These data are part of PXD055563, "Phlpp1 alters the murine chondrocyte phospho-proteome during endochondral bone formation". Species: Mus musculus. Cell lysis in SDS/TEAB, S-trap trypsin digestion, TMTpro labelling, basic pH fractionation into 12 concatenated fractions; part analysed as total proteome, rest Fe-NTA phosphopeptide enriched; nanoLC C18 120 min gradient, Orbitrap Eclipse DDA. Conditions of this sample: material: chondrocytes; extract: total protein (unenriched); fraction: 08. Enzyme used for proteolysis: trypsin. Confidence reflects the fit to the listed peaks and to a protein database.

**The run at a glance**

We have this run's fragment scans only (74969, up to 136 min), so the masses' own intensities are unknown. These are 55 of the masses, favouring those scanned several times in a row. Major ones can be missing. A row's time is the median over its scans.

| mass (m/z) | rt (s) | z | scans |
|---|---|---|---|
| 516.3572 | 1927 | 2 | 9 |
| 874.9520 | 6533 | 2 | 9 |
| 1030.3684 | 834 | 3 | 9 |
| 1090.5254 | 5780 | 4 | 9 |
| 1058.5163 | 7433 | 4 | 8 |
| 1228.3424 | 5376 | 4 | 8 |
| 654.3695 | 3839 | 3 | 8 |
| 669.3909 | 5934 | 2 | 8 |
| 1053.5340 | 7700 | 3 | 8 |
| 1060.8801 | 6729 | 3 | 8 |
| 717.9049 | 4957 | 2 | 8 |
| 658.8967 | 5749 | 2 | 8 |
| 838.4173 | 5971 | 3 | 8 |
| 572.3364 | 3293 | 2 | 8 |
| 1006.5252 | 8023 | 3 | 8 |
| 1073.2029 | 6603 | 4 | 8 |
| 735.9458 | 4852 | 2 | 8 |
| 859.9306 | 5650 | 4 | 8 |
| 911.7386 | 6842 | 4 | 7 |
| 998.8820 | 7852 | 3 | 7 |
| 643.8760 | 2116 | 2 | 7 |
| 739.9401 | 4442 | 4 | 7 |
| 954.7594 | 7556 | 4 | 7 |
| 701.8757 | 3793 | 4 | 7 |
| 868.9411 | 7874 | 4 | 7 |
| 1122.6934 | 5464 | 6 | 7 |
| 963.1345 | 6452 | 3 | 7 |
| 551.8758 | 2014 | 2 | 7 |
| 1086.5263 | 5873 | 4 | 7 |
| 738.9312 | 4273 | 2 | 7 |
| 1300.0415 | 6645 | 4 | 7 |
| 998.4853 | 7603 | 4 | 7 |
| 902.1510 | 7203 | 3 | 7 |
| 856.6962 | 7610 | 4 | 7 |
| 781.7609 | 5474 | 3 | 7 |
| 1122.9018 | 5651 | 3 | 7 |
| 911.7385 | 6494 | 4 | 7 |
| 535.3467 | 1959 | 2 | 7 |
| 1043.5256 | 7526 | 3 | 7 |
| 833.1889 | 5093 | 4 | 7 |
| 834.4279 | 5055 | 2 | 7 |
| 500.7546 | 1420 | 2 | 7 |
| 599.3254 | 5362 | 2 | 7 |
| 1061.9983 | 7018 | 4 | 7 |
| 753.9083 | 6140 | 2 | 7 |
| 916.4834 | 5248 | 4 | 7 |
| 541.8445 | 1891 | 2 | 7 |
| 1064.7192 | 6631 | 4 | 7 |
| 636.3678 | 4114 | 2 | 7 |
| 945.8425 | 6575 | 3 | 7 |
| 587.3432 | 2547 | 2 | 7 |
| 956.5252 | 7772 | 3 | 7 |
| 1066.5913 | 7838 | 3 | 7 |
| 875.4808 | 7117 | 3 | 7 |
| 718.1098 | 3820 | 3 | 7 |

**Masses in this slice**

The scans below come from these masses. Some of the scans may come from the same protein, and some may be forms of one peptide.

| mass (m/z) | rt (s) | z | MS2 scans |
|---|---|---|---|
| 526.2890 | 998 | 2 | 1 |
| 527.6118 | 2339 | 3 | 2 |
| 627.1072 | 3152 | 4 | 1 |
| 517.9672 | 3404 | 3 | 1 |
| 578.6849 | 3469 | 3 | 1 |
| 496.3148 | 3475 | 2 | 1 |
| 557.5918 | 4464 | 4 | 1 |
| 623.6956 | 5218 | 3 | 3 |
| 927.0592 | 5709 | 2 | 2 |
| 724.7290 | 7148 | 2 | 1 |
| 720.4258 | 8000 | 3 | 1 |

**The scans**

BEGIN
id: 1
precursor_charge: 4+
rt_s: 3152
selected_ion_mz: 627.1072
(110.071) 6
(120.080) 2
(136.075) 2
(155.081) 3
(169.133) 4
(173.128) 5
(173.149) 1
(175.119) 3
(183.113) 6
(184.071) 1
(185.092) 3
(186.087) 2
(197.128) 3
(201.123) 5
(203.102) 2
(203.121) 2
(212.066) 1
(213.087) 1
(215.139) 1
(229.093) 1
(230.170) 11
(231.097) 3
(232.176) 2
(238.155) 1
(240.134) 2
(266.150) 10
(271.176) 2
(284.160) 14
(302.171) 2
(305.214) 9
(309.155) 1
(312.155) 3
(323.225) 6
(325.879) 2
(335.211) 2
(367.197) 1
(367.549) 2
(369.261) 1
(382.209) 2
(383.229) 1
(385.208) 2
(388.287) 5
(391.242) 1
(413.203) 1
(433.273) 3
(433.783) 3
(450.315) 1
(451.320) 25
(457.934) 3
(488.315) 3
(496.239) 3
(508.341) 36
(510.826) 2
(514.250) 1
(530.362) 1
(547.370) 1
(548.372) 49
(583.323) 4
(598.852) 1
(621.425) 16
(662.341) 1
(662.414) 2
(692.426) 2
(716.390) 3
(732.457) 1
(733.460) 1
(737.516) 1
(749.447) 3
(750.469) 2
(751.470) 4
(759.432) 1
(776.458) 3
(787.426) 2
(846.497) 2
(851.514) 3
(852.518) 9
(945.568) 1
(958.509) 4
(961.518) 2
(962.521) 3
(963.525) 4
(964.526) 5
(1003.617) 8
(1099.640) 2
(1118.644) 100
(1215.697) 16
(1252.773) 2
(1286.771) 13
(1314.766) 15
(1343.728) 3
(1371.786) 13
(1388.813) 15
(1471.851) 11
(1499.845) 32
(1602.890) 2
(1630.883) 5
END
Candidate sequences:
1. [TMTpro]-K[TMTpro]EHDPVGQMVNNPK[TMTpro] [0.99]
Interpreted peaks: 110.07 (H immonium), 169.13 (internal PV-CO), 185.09 (internal DP-CO), 186.09 (internal GQ), 197.13 (internal PV), 213.09 (internal DP), 229.09 (internal NN), 305.21 (cleaved tag), 312.16 (internal DPV), 335.21 (b3+++), 369.26 (b1++), 382.21 (internal PVGQ), 433.78 (b2++), 451.32 (y1+), 457.93 (b7+++), 530.36 (y2-H2O+), 548.37 (y2+), 662.41 (y3+), 737.52 (b1+), 759.43 (y4-NH3+), 776.46 (y4+), 1003.62 (b3+), 1118.64 (b4+), 1215.70 (b5+), 1286.77 (a6+), 1314.77 (b6+), 1371.79 (b7+), 1471.85 (a8+), 1499.85 (b8+), 1602.89 (a9+), 1630.88 (b9+)

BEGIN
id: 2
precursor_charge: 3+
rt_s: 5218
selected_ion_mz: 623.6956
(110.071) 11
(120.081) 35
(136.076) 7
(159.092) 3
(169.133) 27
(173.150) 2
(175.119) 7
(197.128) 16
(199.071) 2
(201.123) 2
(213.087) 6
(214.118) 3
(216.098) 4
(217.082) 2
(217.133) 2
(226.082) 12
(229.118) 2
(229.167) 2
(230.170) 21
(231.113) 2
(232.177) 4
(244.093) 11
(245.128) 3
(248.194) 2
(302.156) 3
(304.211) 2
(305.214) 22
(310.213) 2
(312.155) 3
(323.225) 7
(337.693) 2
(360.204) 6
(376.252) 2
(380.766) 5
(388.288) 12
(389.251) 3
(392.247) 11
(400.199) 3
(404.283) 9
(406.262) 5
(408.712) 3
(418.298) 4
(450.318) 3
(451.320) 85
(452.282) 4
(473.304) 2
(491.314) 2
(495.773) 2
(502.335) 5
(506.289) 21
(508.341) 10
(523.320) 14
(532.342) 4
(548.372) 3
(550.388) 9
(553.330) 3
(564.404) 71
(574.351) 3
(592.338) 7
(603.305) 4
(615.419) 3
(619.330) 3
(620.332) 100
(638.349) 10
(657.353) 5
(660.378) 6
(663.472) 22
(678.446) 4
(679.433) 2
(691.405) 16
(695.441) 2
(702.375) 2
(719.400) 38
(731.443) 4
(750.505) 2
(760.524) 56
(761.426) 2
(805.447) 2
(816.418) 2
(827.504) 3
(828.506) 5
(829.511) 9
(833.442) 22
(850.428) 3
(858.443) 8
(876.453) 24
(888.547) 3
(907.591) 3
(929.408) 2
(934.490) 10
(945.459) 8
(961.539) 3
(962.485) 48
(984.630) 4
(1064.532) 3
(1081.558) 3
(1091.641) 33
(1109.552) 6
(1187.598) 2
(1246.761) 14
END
Candidate sequences:
1. [TMTpro]-SNNVNEFPVLK[TMTpro] [0.99]
Interpreted peaks: 120.08 (F immonium), 169.13 (internal PV-CO), 197.13 (internal PV), 214.12 (internal NV), 216.10 (internal NE-CO), 217.13 (internal FP-CO), 226.08 (internal NE-H2O), 244.09 (internal NE), 245.13 (internal FP), 305.21 (cleaved tag), 310.21 (internal PVL), 380.77 (y4++), 392.25 (b1+), 451.32 (y1+), 506.29 (b2+), 564.40 (y2+), 592.34 (a3+), 603.31 (b3-NH3+), 620.33 (b3+), 663.47 (y3+), 691.41 (a4+), 702.38 (b4-NH3+), 719.40 (b4+), 760.52 (y4+), 805.45 (a5+), 816.42 (b5-NH3+), 833.44 (b5+), 907.59 (y5+), 934.49 (a6+), 945.46 (b6-NH3+), 962.49 (b6+), 1081.56 (a7+), 1109.55 (b7+)

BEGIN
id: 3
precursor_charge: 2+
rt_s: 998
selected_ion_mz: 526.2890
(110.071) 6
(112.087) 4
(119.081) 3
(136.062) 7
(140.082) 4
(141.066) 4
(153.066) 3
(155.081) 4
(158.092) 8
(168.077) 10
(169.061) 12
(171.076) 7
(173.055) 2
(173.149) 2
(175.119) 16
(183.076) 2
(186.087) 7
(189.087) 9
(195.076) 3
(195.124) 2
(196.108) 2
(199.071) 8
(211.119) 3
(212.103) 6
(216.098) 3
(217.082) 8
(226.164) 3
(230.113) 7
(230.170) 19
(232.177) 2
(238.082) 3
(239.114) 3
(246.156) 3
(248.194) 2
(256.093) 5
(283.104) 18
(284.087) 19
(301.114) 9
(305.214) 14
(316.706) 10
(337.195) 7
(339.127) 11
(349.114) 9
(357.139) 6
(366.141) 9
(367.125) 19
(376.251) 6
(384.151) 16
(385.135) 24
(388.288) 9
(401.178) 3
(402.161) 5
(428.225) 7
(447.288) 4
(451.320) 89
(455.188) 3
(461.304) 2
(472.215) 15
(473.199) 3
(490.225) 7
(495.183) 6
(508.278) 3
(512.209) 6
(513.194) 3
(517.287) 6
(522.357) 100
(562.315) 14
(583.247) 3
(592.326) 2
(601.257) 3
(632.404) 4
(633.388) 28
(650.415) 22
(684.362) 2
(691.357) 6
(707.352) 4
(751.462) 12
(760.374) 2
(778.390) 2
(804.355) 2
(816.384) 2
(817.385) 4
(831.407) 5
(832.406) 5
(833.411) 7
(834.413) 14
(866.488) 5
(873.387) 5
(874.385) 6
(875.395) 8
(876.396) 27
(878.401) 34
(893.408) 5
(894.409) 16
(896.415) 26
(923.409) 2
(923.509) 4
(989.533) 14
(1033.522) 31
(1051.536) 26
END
Candidate sequences:
1. QGDTQAK[TMTpro] [0.99]
Interpreted peaks: 158.09 (a2+), 168.08 (b2-H2O+), 169.06 (b2-NH3+), 173.06 (internal GD), 186.09 (b2+), 189.09 (internal DT-CO), 199.07 (internal DT-H2O), 212.10 (internal TQ-H2O), 217.08 (internal DT), 230.11 (internal TQ), 283.10 (b3-H2O+), 284.09 (b3-NH3+), 301.11 (b3+), 305.21 (cleaved tag), 384.15 (b4-H2O+), 385.14 (b4-NH3+), 402.16 (b4+), 451.32 (y1+), 512.21 (b5-H2O+), 513.19 (b5-NH3+), 517.29 (parent-H2O++), 522.36 (y2+), 583.25 (b6-H2O+), 601.26 (b6+), 632.40 (y3-H2O+), 633.39 (y3-NH3+), 650.42 (y3+), 751.46 (y4+), 866.49 (y5+), 923.51 (y6+)

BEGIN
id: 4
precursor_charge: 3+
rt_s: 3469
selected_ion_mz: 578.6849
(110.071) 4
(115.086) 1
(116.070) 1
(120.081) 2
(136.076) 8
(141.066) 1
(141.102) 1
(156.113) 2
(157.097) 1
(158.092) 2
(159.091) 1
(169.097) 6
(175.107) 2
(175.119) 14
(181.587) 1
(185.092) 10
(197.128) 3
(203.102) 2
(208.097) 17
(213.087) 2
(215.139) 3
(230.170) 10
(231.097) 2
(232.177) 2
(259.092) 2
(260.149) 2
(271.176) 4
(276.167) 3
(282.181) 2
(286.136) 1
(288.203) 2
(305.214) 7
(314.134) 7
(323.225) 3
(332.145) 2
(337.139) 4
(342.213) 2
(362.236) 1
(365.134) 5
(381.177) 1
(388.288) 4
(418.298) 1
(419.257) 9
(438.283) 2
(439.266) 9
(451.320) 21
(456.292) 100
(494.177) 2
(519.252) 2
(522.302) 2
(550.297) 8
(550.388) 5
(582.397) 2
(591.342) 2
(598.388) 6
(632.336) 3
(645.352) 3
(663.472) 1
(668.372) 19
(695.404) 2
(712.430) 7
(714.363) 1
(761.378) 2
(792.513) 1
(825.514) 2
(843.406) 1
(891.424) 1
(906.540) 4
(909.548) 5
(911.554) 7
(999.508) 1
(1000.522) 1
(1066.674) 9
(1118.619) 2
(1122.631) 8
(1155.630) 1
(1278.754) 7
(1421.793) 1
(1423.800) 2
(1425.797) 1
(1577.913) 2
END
Candidate sequences:
1. [TMTpro]-K[TMTpro]TLDPDPAIR [0.75]
2. another sequence or form [0.25]
Interpreted peaks: 141.10 (internal PA-CO), 158.09 (y1-NH3+), 169.10 (internal PA), 175.12 (y1+), 185.09 (internal DP-CO), 197.13 (internal TL-H2O), 213.09 (internal DP), 215.14 (internal TL), 271.18 (y2-NH3+), 282.18 (internal PAI), 288.20 (y2+), 305.21 (cleaved tag), 342.21 (y3-NH3+), 381.18 (internal PDPA), 438.28 (y4-H2O+), 439.27 (y4-NH3+), 456.29 (y4+), 668.37 (y6+), 1066.67 (b4+), 1278.75 (b6+)

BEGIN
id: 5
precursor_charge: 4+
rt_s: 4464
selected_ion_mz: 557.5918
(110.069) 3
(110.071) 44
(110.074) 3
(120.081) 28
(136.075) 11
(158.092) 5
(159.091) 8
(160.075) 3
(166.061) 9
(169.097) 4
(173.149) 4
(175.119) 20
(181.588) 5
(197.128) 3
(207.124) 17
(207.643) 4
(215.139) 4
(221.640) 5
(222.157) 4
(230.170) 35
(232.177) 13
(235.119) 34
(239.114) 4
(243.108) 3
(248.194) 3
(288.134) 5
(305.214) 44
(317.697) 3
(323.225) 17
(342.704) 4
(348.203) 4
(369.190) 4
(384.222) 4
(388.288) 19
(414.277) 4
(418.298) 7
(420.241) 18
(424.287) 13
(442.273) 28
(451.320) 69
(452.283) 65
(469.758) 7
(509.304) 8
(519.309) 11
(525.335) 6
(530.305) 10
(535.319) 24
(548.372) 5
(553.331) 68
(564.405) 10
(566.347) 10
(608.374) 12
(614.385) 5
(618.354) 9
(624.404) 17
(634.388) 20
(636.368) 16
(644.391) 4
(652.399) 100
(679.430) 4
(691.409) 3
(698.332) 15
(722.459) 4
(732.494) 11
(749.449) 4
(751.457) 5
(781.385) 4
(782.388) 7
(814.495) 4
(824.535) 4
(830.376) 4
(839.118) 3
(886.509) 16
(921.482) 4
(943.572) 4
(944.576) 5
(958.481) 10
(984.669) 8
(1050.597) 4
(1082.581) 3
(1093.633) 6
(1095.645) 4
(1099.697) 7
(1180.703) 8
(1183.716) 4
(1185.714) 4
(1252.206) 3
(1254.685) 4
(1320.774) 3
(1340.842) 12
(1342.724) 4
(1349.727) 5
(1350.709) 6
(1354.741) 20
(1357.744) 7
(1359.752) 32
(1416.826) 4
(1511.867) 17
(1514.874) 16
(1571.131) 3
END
Candidate sequences:
1. [TMTpro]-FTVPHLQDTK[TMTpro]K[TMTpro] at M+1 [0.99]
Interpreted peaks: 110.07 (H immonium), 120.08 (F immonium), 197.13 (internal VP), 207.12 (internal PH-CO), 235.12 (internal PH), 305.21 (cleaved tag), 348.20 (internal PHL), 424.29 (a1+), 451.32 (y1+), 452.28 (b1+), 525.34 (a2+), 535.32 (b2-H2O+), 553.33 (b2+), 614.39 (y5++), 624.40 (a3+), 634.39 (b3-H2O+), 652.40 (b3+), 749.45 (b4+), 886.51 (b5+), 984.67 (y3+), 1099.70 (y4+), 1340.84 (y6+)

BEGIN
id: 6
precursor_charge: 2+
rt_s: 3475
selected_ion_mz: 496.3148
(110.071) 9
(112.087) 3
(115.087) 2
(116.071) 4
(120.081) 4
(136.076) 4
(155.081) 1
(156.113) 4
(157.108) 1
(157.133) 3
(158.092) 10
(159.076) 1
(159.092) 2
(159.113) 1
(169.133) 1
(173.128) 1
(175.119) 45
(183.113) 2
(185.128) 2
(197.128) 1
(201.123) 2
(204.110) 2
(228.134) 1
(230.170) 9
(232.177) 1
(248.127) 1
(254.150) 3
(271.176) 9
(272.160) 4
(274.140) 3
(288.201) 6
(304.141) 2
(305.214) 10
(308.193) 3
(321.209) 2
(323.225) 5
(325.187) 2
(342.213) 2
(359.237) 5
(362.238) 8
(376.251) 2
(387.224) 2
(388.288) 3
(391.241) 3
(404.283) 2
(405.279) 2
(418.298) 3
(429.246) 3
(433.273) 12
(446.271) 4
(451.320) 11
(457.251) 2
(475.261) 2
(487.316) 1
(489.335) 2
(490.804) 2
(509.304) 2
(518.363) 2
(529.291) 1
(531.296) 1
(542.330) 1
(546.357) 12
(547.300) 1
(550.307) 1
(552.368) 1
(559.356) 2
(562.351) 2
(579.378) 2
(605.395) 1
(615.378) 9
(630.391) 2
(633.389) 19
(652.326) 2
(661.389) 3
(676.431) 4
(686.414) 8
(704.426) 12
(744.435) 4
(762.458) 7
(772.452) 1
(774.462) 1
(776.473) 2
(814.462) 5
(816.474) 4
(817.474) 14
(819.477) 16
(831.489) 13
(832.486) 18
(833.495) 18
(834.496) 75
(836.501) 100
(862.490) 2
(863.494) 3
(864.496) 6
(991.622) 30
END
Candidate sequences:
1. [TMTpro]-GALSALR [0.99]
Interpreted peaks: 112.09 (R-NH3 immonium), 157.11 (y1-H2O+), 158.09 (y1-NH3+), 175.12 (y1+), 254.15 (internal ALS-H2O), 271.18 (y2-NH3+), 272.16 (internal ALS), 288.20 (y2+), 305.21 (cleaved tag), 342.21 (y3-NH3+), 359.24 (y3+), 362.24 (b1+), 405.28 (a2+), 429.25 (y4-NH3+), 433.27 (b2+), 446.27 (y4+), 518.36 (a3+), 542.33 (y5-NH3+), 546.36 (b3+), 559.36 (y5+), 605.40 (a4+), 615.38 (b4-H2O+), 630.39 (y6+), 633.39 (b4+), 676.43 (a5+), 686.41 (b5-H2O+), 704.43 (b5+), 991.62 (parent+)

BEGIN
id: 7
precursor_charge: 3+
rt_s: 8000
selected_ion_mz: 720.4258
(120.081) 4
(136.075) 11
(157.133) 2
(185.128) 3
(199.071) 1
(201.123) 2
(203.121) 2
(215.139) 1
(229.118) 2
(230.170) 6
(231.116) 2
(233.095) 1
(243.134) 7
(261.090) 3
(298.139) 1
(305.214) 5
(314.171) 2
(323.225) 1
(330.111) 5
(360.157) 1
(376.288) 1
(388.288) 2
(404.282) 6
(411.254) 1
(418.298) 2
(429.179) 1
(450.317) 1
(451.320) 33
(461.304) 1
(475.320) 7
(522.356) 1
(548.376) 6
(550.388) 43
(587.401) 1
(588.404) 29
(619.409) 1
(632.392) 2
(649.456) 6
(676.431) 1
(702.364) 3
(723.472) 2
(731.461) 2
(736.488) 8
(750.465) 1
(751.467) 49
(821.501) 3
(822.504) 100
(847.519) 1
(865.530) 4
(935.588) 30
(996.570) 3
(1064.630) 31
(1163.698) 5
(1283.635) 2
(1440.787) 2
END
Candidate sequences:
1. [TMTpro]-VALYALEVMESVVK[TMTpro] [0.99]
Interpreted peaks: 136.08 (Y immonium), 157.13 (internal AL-CO), 185.13 (internal AL), 201.12 (internal EV-CO), 203.12 (internal VM-CO), 215.14 (internal LE-CO), 229.12 (internal EV), 231.12 (internal VM), 233.10 (internal ME-CO), 243.13 (internal LE), 261.09 (internal ME), 305.21 (cleaved tag), 314.17 (internal ALE), 360.16 (internal EVM), 376.29 (a1+), 404.28 (b1+), 451.32 (y1+), 475.32 (b2+), 550.39 (y2+), 588.40 (b3+), 649.46 (y3+), 723.47 (a4+), 736.49 (y4+), 751.47 (b4+), 822.50 (b5+), 847.52 (y5-H2O+), 865.53 (y5+), 935.59 (b6+), 996.57 (y6+), 1064.63 (b7+), 1163.70 (b8+)

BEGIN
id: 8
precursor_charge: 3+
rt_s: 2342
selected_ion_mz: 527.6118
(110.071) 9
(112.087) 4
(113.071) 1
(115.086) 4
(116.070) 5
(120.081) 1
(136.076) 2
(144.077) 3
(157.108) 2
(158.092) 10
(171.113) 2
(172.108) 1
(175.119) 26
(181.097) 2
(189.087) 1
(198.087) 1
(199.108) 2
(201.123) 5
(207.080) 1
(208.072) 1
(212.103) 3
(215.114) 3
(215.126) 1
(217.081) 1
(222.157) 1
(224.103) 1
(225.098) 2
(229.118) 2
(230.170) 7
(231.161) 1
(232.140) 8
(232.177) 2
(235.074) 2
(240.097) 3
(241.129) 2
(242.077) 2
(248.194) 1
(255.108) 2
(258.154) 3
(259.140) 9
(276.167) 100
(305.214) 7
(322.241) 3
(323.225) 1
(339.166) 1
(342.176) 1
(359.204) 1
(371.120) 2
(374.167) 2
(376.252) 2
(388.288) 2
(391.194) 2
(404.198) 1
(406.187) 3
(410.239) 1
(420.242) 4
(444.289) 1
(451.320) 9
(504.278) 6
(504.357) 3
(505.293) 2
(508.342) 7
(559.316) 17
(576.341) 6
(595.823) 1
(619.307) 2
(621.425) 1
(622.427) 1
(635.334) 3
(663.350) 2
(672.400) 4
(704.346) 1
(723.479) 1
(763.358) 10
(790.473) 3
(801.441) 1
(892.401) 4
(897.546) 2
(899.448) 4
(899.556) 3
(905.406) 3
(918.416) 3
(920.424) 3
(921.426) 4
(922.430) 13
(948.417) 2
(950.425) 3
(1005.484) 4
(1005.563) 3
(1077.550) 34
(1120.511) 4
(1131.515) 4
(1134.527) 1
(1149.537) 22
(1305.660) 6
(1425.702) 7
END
Candidate sequences:
1. [TMTpro]-RDLEGSDIDTR [0.99]
Interpreted peaks: 112.09 (R-NH3 immonium), 157.11 (y1-H2O+), 158.09 (y1-NH3+), 175.12 (y1+), 189.09 (internal DT-CO), 201.12 (internal DL-CO), 217.08 (internal DT), 229.12 (internal DL), 231.16 (b1++), 258.15 (y2-H2O+), 259.14 (y2-NH3+), 276.17 (y2+), 305.21 (cleaved tag), 374.17 (y3-NH3+), 391.19 (y3+), 504.28 (y4+), 559.32 (b2-NH3+), 576.34 (b2+), 595.82 (b8++), 619.31 (y5+), 672.40 (b3-NH3+), 763.36 (y7+), 801.44 (b4-NH3+), 892.40 (y8+), 1005.48 (y9+), 1077.55 (b7+), 1120.51 (y10+), 1305.66 (b9+)

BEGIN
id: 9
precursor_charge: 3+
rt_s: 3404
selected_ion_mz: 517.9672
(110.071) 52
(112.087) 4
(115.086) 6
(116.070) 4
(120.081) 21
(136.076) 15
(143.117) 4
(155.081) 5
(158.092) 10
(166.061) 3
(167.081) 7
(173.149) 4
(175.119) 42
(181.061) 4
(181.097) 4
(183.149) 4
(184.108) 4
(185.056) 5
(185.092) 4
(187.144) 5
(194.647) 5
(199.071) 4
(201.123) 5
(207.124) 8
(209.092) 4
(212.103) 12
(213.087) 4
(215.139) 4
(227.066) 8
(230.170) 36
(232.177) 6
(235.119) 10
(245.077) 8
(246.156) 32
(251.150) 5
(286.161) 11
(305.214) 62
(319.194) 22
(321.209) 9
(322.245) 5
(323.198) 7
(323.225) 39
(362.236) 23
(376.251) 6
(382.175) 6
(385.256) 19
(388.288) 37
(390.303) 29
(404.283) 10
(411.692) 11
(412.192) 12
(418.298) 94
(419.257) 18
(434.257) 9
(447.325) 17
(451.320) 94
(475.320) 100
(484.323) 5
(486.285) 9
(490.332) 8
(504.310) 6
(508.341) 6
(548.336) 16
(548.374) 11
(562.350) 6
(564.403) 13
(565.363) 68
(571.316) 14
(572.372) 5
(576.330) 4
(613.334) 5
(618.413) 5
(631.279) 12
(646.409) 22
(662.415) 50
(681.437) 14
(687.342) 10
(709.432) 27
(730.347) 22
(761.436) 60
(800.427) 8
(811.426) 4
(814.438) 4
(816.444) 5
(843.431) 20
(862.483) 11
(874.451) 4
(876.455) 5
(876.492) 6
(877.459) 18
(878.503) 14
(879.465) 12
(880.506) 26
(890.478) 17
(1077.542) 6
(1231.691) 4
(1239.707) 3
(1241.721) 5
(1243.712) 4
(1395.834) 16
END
Candidate sequences:
1. [TMTpro]-IVEDEPNK[TMTpro] [0.98]
Interpreted peaks: 305.21 (cleaved tag), 323.20 (y3-NH3++), 390.30 (a1+), 418.30 (b1+), 451.32 (y1+), 548.34 (y2-NH3+), 565.36 (y2+), 618.41 (a3+), 646.41 (b3+), 662.42 (y3+), 761.44 (b4+), 862.48 (a5+), 890.48 (b5+)

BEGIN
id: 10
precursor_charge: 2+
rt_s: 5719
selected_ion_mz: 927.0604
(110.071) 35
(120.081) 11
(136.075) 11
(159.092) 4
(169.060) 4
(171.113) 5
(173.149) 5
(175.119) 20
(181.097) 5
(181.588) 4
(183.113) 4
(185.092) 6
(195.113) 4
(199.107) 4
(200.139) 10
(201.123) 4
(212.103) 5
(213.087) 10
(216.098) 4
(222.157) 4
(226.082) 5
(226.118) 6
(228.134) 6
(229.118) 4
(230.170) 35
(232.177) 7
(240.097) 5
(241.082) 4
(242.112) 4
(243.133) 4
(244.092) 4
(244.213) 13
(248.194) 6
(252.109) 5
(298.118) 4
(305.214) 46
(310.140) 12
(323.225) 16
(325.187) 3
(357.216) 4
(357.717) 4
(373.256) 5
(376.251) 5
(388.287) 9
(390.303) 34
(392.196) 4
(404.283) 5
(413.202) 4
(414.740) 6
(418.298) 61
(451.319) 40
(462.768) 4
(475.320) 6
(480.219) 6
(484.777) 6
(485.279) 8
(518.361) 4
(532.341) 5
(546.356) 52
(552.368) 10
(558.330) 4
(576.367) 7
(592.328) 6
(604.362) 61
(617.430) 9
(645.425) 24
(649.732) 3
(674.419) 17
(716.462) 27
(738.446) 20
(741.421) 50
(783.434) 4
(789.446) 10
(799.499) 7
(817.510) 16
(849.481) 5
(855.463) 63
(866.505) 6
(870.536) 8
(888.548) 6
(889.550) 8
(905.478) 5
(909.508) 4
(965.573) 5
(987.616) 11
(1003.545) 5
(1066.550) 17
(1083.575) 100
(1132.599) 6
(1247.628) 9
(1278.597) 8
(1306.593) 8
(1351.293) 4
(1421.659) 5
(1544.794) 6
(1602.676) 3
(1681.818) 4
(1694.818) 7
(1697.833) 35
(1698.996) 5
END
Candidate sequences:
1. [TMTpro]-LQVATAVQWTK[TMTpro] [0.99]
Interpreted peaks: 159.09 (W immonium), 305.21 (cleaved tag), 390.30 (a1+), 418.30 (b1+), 451.32 (y1+), 518.36 (a2+), 546.36 (b2+), 552.37 (y2+), 617.43 (a3+), 645.43 (b3+), 716.46 (b4+), 738.45 (y3+), 799.50 (b5-H2O+), 817.51 (b5+), 849.48 (y4-NH3+), 866.51 (y4+), 870.54 (b6-H2O+), 888.55 (b6+), 965.57 (y5+), 987.62 (b7+)

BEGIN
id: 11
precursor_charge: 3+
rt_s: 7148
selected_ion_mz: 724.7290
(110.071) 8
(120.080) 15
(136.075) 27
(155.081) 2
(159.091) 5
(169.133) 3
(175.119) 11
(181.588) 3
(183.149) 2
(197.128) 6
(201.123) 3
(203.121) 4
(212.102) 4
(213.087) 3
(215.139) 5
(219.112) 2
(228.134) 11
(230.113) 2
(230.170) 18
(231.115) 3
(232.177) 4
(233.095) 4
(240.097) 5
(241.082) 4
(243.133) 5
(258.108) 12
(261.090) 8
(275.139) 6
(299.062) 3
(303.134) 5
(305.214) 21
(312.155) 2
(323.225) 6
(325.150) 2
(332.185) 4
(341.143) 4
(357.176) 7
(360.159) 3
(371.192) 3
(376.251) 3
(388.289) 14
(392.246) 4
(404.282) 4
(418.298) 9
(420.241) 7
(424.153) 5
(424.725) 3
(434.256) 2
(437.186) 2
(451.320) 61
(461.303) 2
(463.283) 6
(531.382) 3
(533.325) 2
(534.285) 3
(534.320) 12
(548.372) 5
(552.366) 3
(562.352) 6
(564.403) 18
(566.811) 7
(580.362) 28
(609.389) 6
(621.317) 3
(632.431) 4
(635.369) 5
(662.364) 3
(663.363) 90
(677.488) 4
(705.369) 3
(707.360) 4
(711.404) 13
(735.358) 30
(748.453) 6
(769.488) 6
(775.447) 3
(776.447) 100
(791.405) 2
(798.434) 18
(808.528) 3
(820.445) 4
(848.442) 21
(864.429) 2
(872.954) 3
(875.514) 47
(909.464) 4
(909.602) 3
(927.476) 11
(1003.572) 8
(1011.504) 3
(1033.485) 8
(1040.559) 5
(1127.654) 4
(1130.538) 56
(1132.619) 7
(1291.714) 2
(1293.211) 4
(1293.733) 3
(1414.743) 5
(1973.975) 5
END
Candidate sequences:
1. [TMTpro]-SAAEIVQEIESMEK[TMTpro] [0.99]
Interpreted peaks: 215.14 (internal EI-CO), 228.13 (internal VQ), 230.11 (internal QE-CO), 233.10 (internal ME-CO), 240.10 (internal QE-H2O), 243.13 (internal EI), 258.11 (internal QE), 261.09 (internal ME), 305.21 (cleaved tag), 357.18 (internal VQE), 371.19 (internal QEI), 392.25 (b1+), 451.32 (y1+), 463.28 (b2+), 534.32 (b3+), 562.35 (y2-H2O+), 580.36 (y2+), 635.37 (a4+), 663.36 (b4+), 711.40 (y3+), 748.45 (a5+), 776.45 (b5+), 798.43 (y4+), 875.51 (b6+), 909.46 (y5-H2O+), 927.48 (y5+), 1003.57 (b7+), 1040.56 (y6+), 1132.62 (b8+)

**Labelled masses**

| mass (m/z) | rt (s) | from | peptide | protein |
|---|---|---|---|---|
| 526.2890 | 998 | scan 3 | QGDTQAK[TMTpro] | Hgs |
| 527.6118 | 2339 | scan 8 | [TMTpro]-RDLEGSDIDTR | Cse1l |
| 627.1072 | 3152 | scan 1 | [TMTpro]-K[TMTpro]EHDPVGQMVNNPK[TMTpro] | Cse1l |
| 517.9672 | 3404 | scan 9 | [TMTpro]-IVEDEPNK[TMTpro] | Cse1l |
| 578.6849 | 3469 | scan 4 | [TMTpro]-K[TMTpro]TLDPDPAIR (uncertain) | Cse1l, if the peptide is right |
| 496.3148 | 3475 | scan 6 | [TMTpro]-GALSALR | Hgs |
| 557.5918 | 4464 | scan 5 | [TMTpro]-FTVPHLQDTK[TMTpro]K[TMTpro] at M+1 | Itga5 |
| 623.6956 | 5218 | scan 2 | [TMTpro]-SNNVNEFPVLK[TMTpro] | Cse1l |
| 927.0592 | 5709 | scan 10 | [TMTpro]-LQVATAVQWTK[TMTpro] | Itga5 |
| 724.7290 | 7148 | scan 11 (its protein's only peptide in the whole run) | [TMTpro]-SAAEIVQEIESMEK[TMTpro] | Rad18 (rests on one peptide) |
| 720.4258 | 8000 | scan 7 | [TMTpro]-VALYALEVMESVVK[TMTpro] | Hgs |

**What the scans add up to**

- Scans 1, 2, 8 and 9: 4 peptides of Exportin-2 (Cse1l, Q9ERK4). These scans cover residues 76-83, 372-382, 471-481 and 912-925 of its 971 residues. Scan 4 may belong here too.
- Scans 3, 6 and 7: 3 peptides of Hepatocyte growth factor-regulated tyrosine kinase substrate (Hgs, Q99LI8). These scans cover residues 37-43, 60-73 and 480-486 of its 775 residues.
- Scans 5 and 10: 2 peptides of Integrin alpha-5 (Itga5, P11688). These scans cover residues 752-762 and 984-994 of its 1053 residues.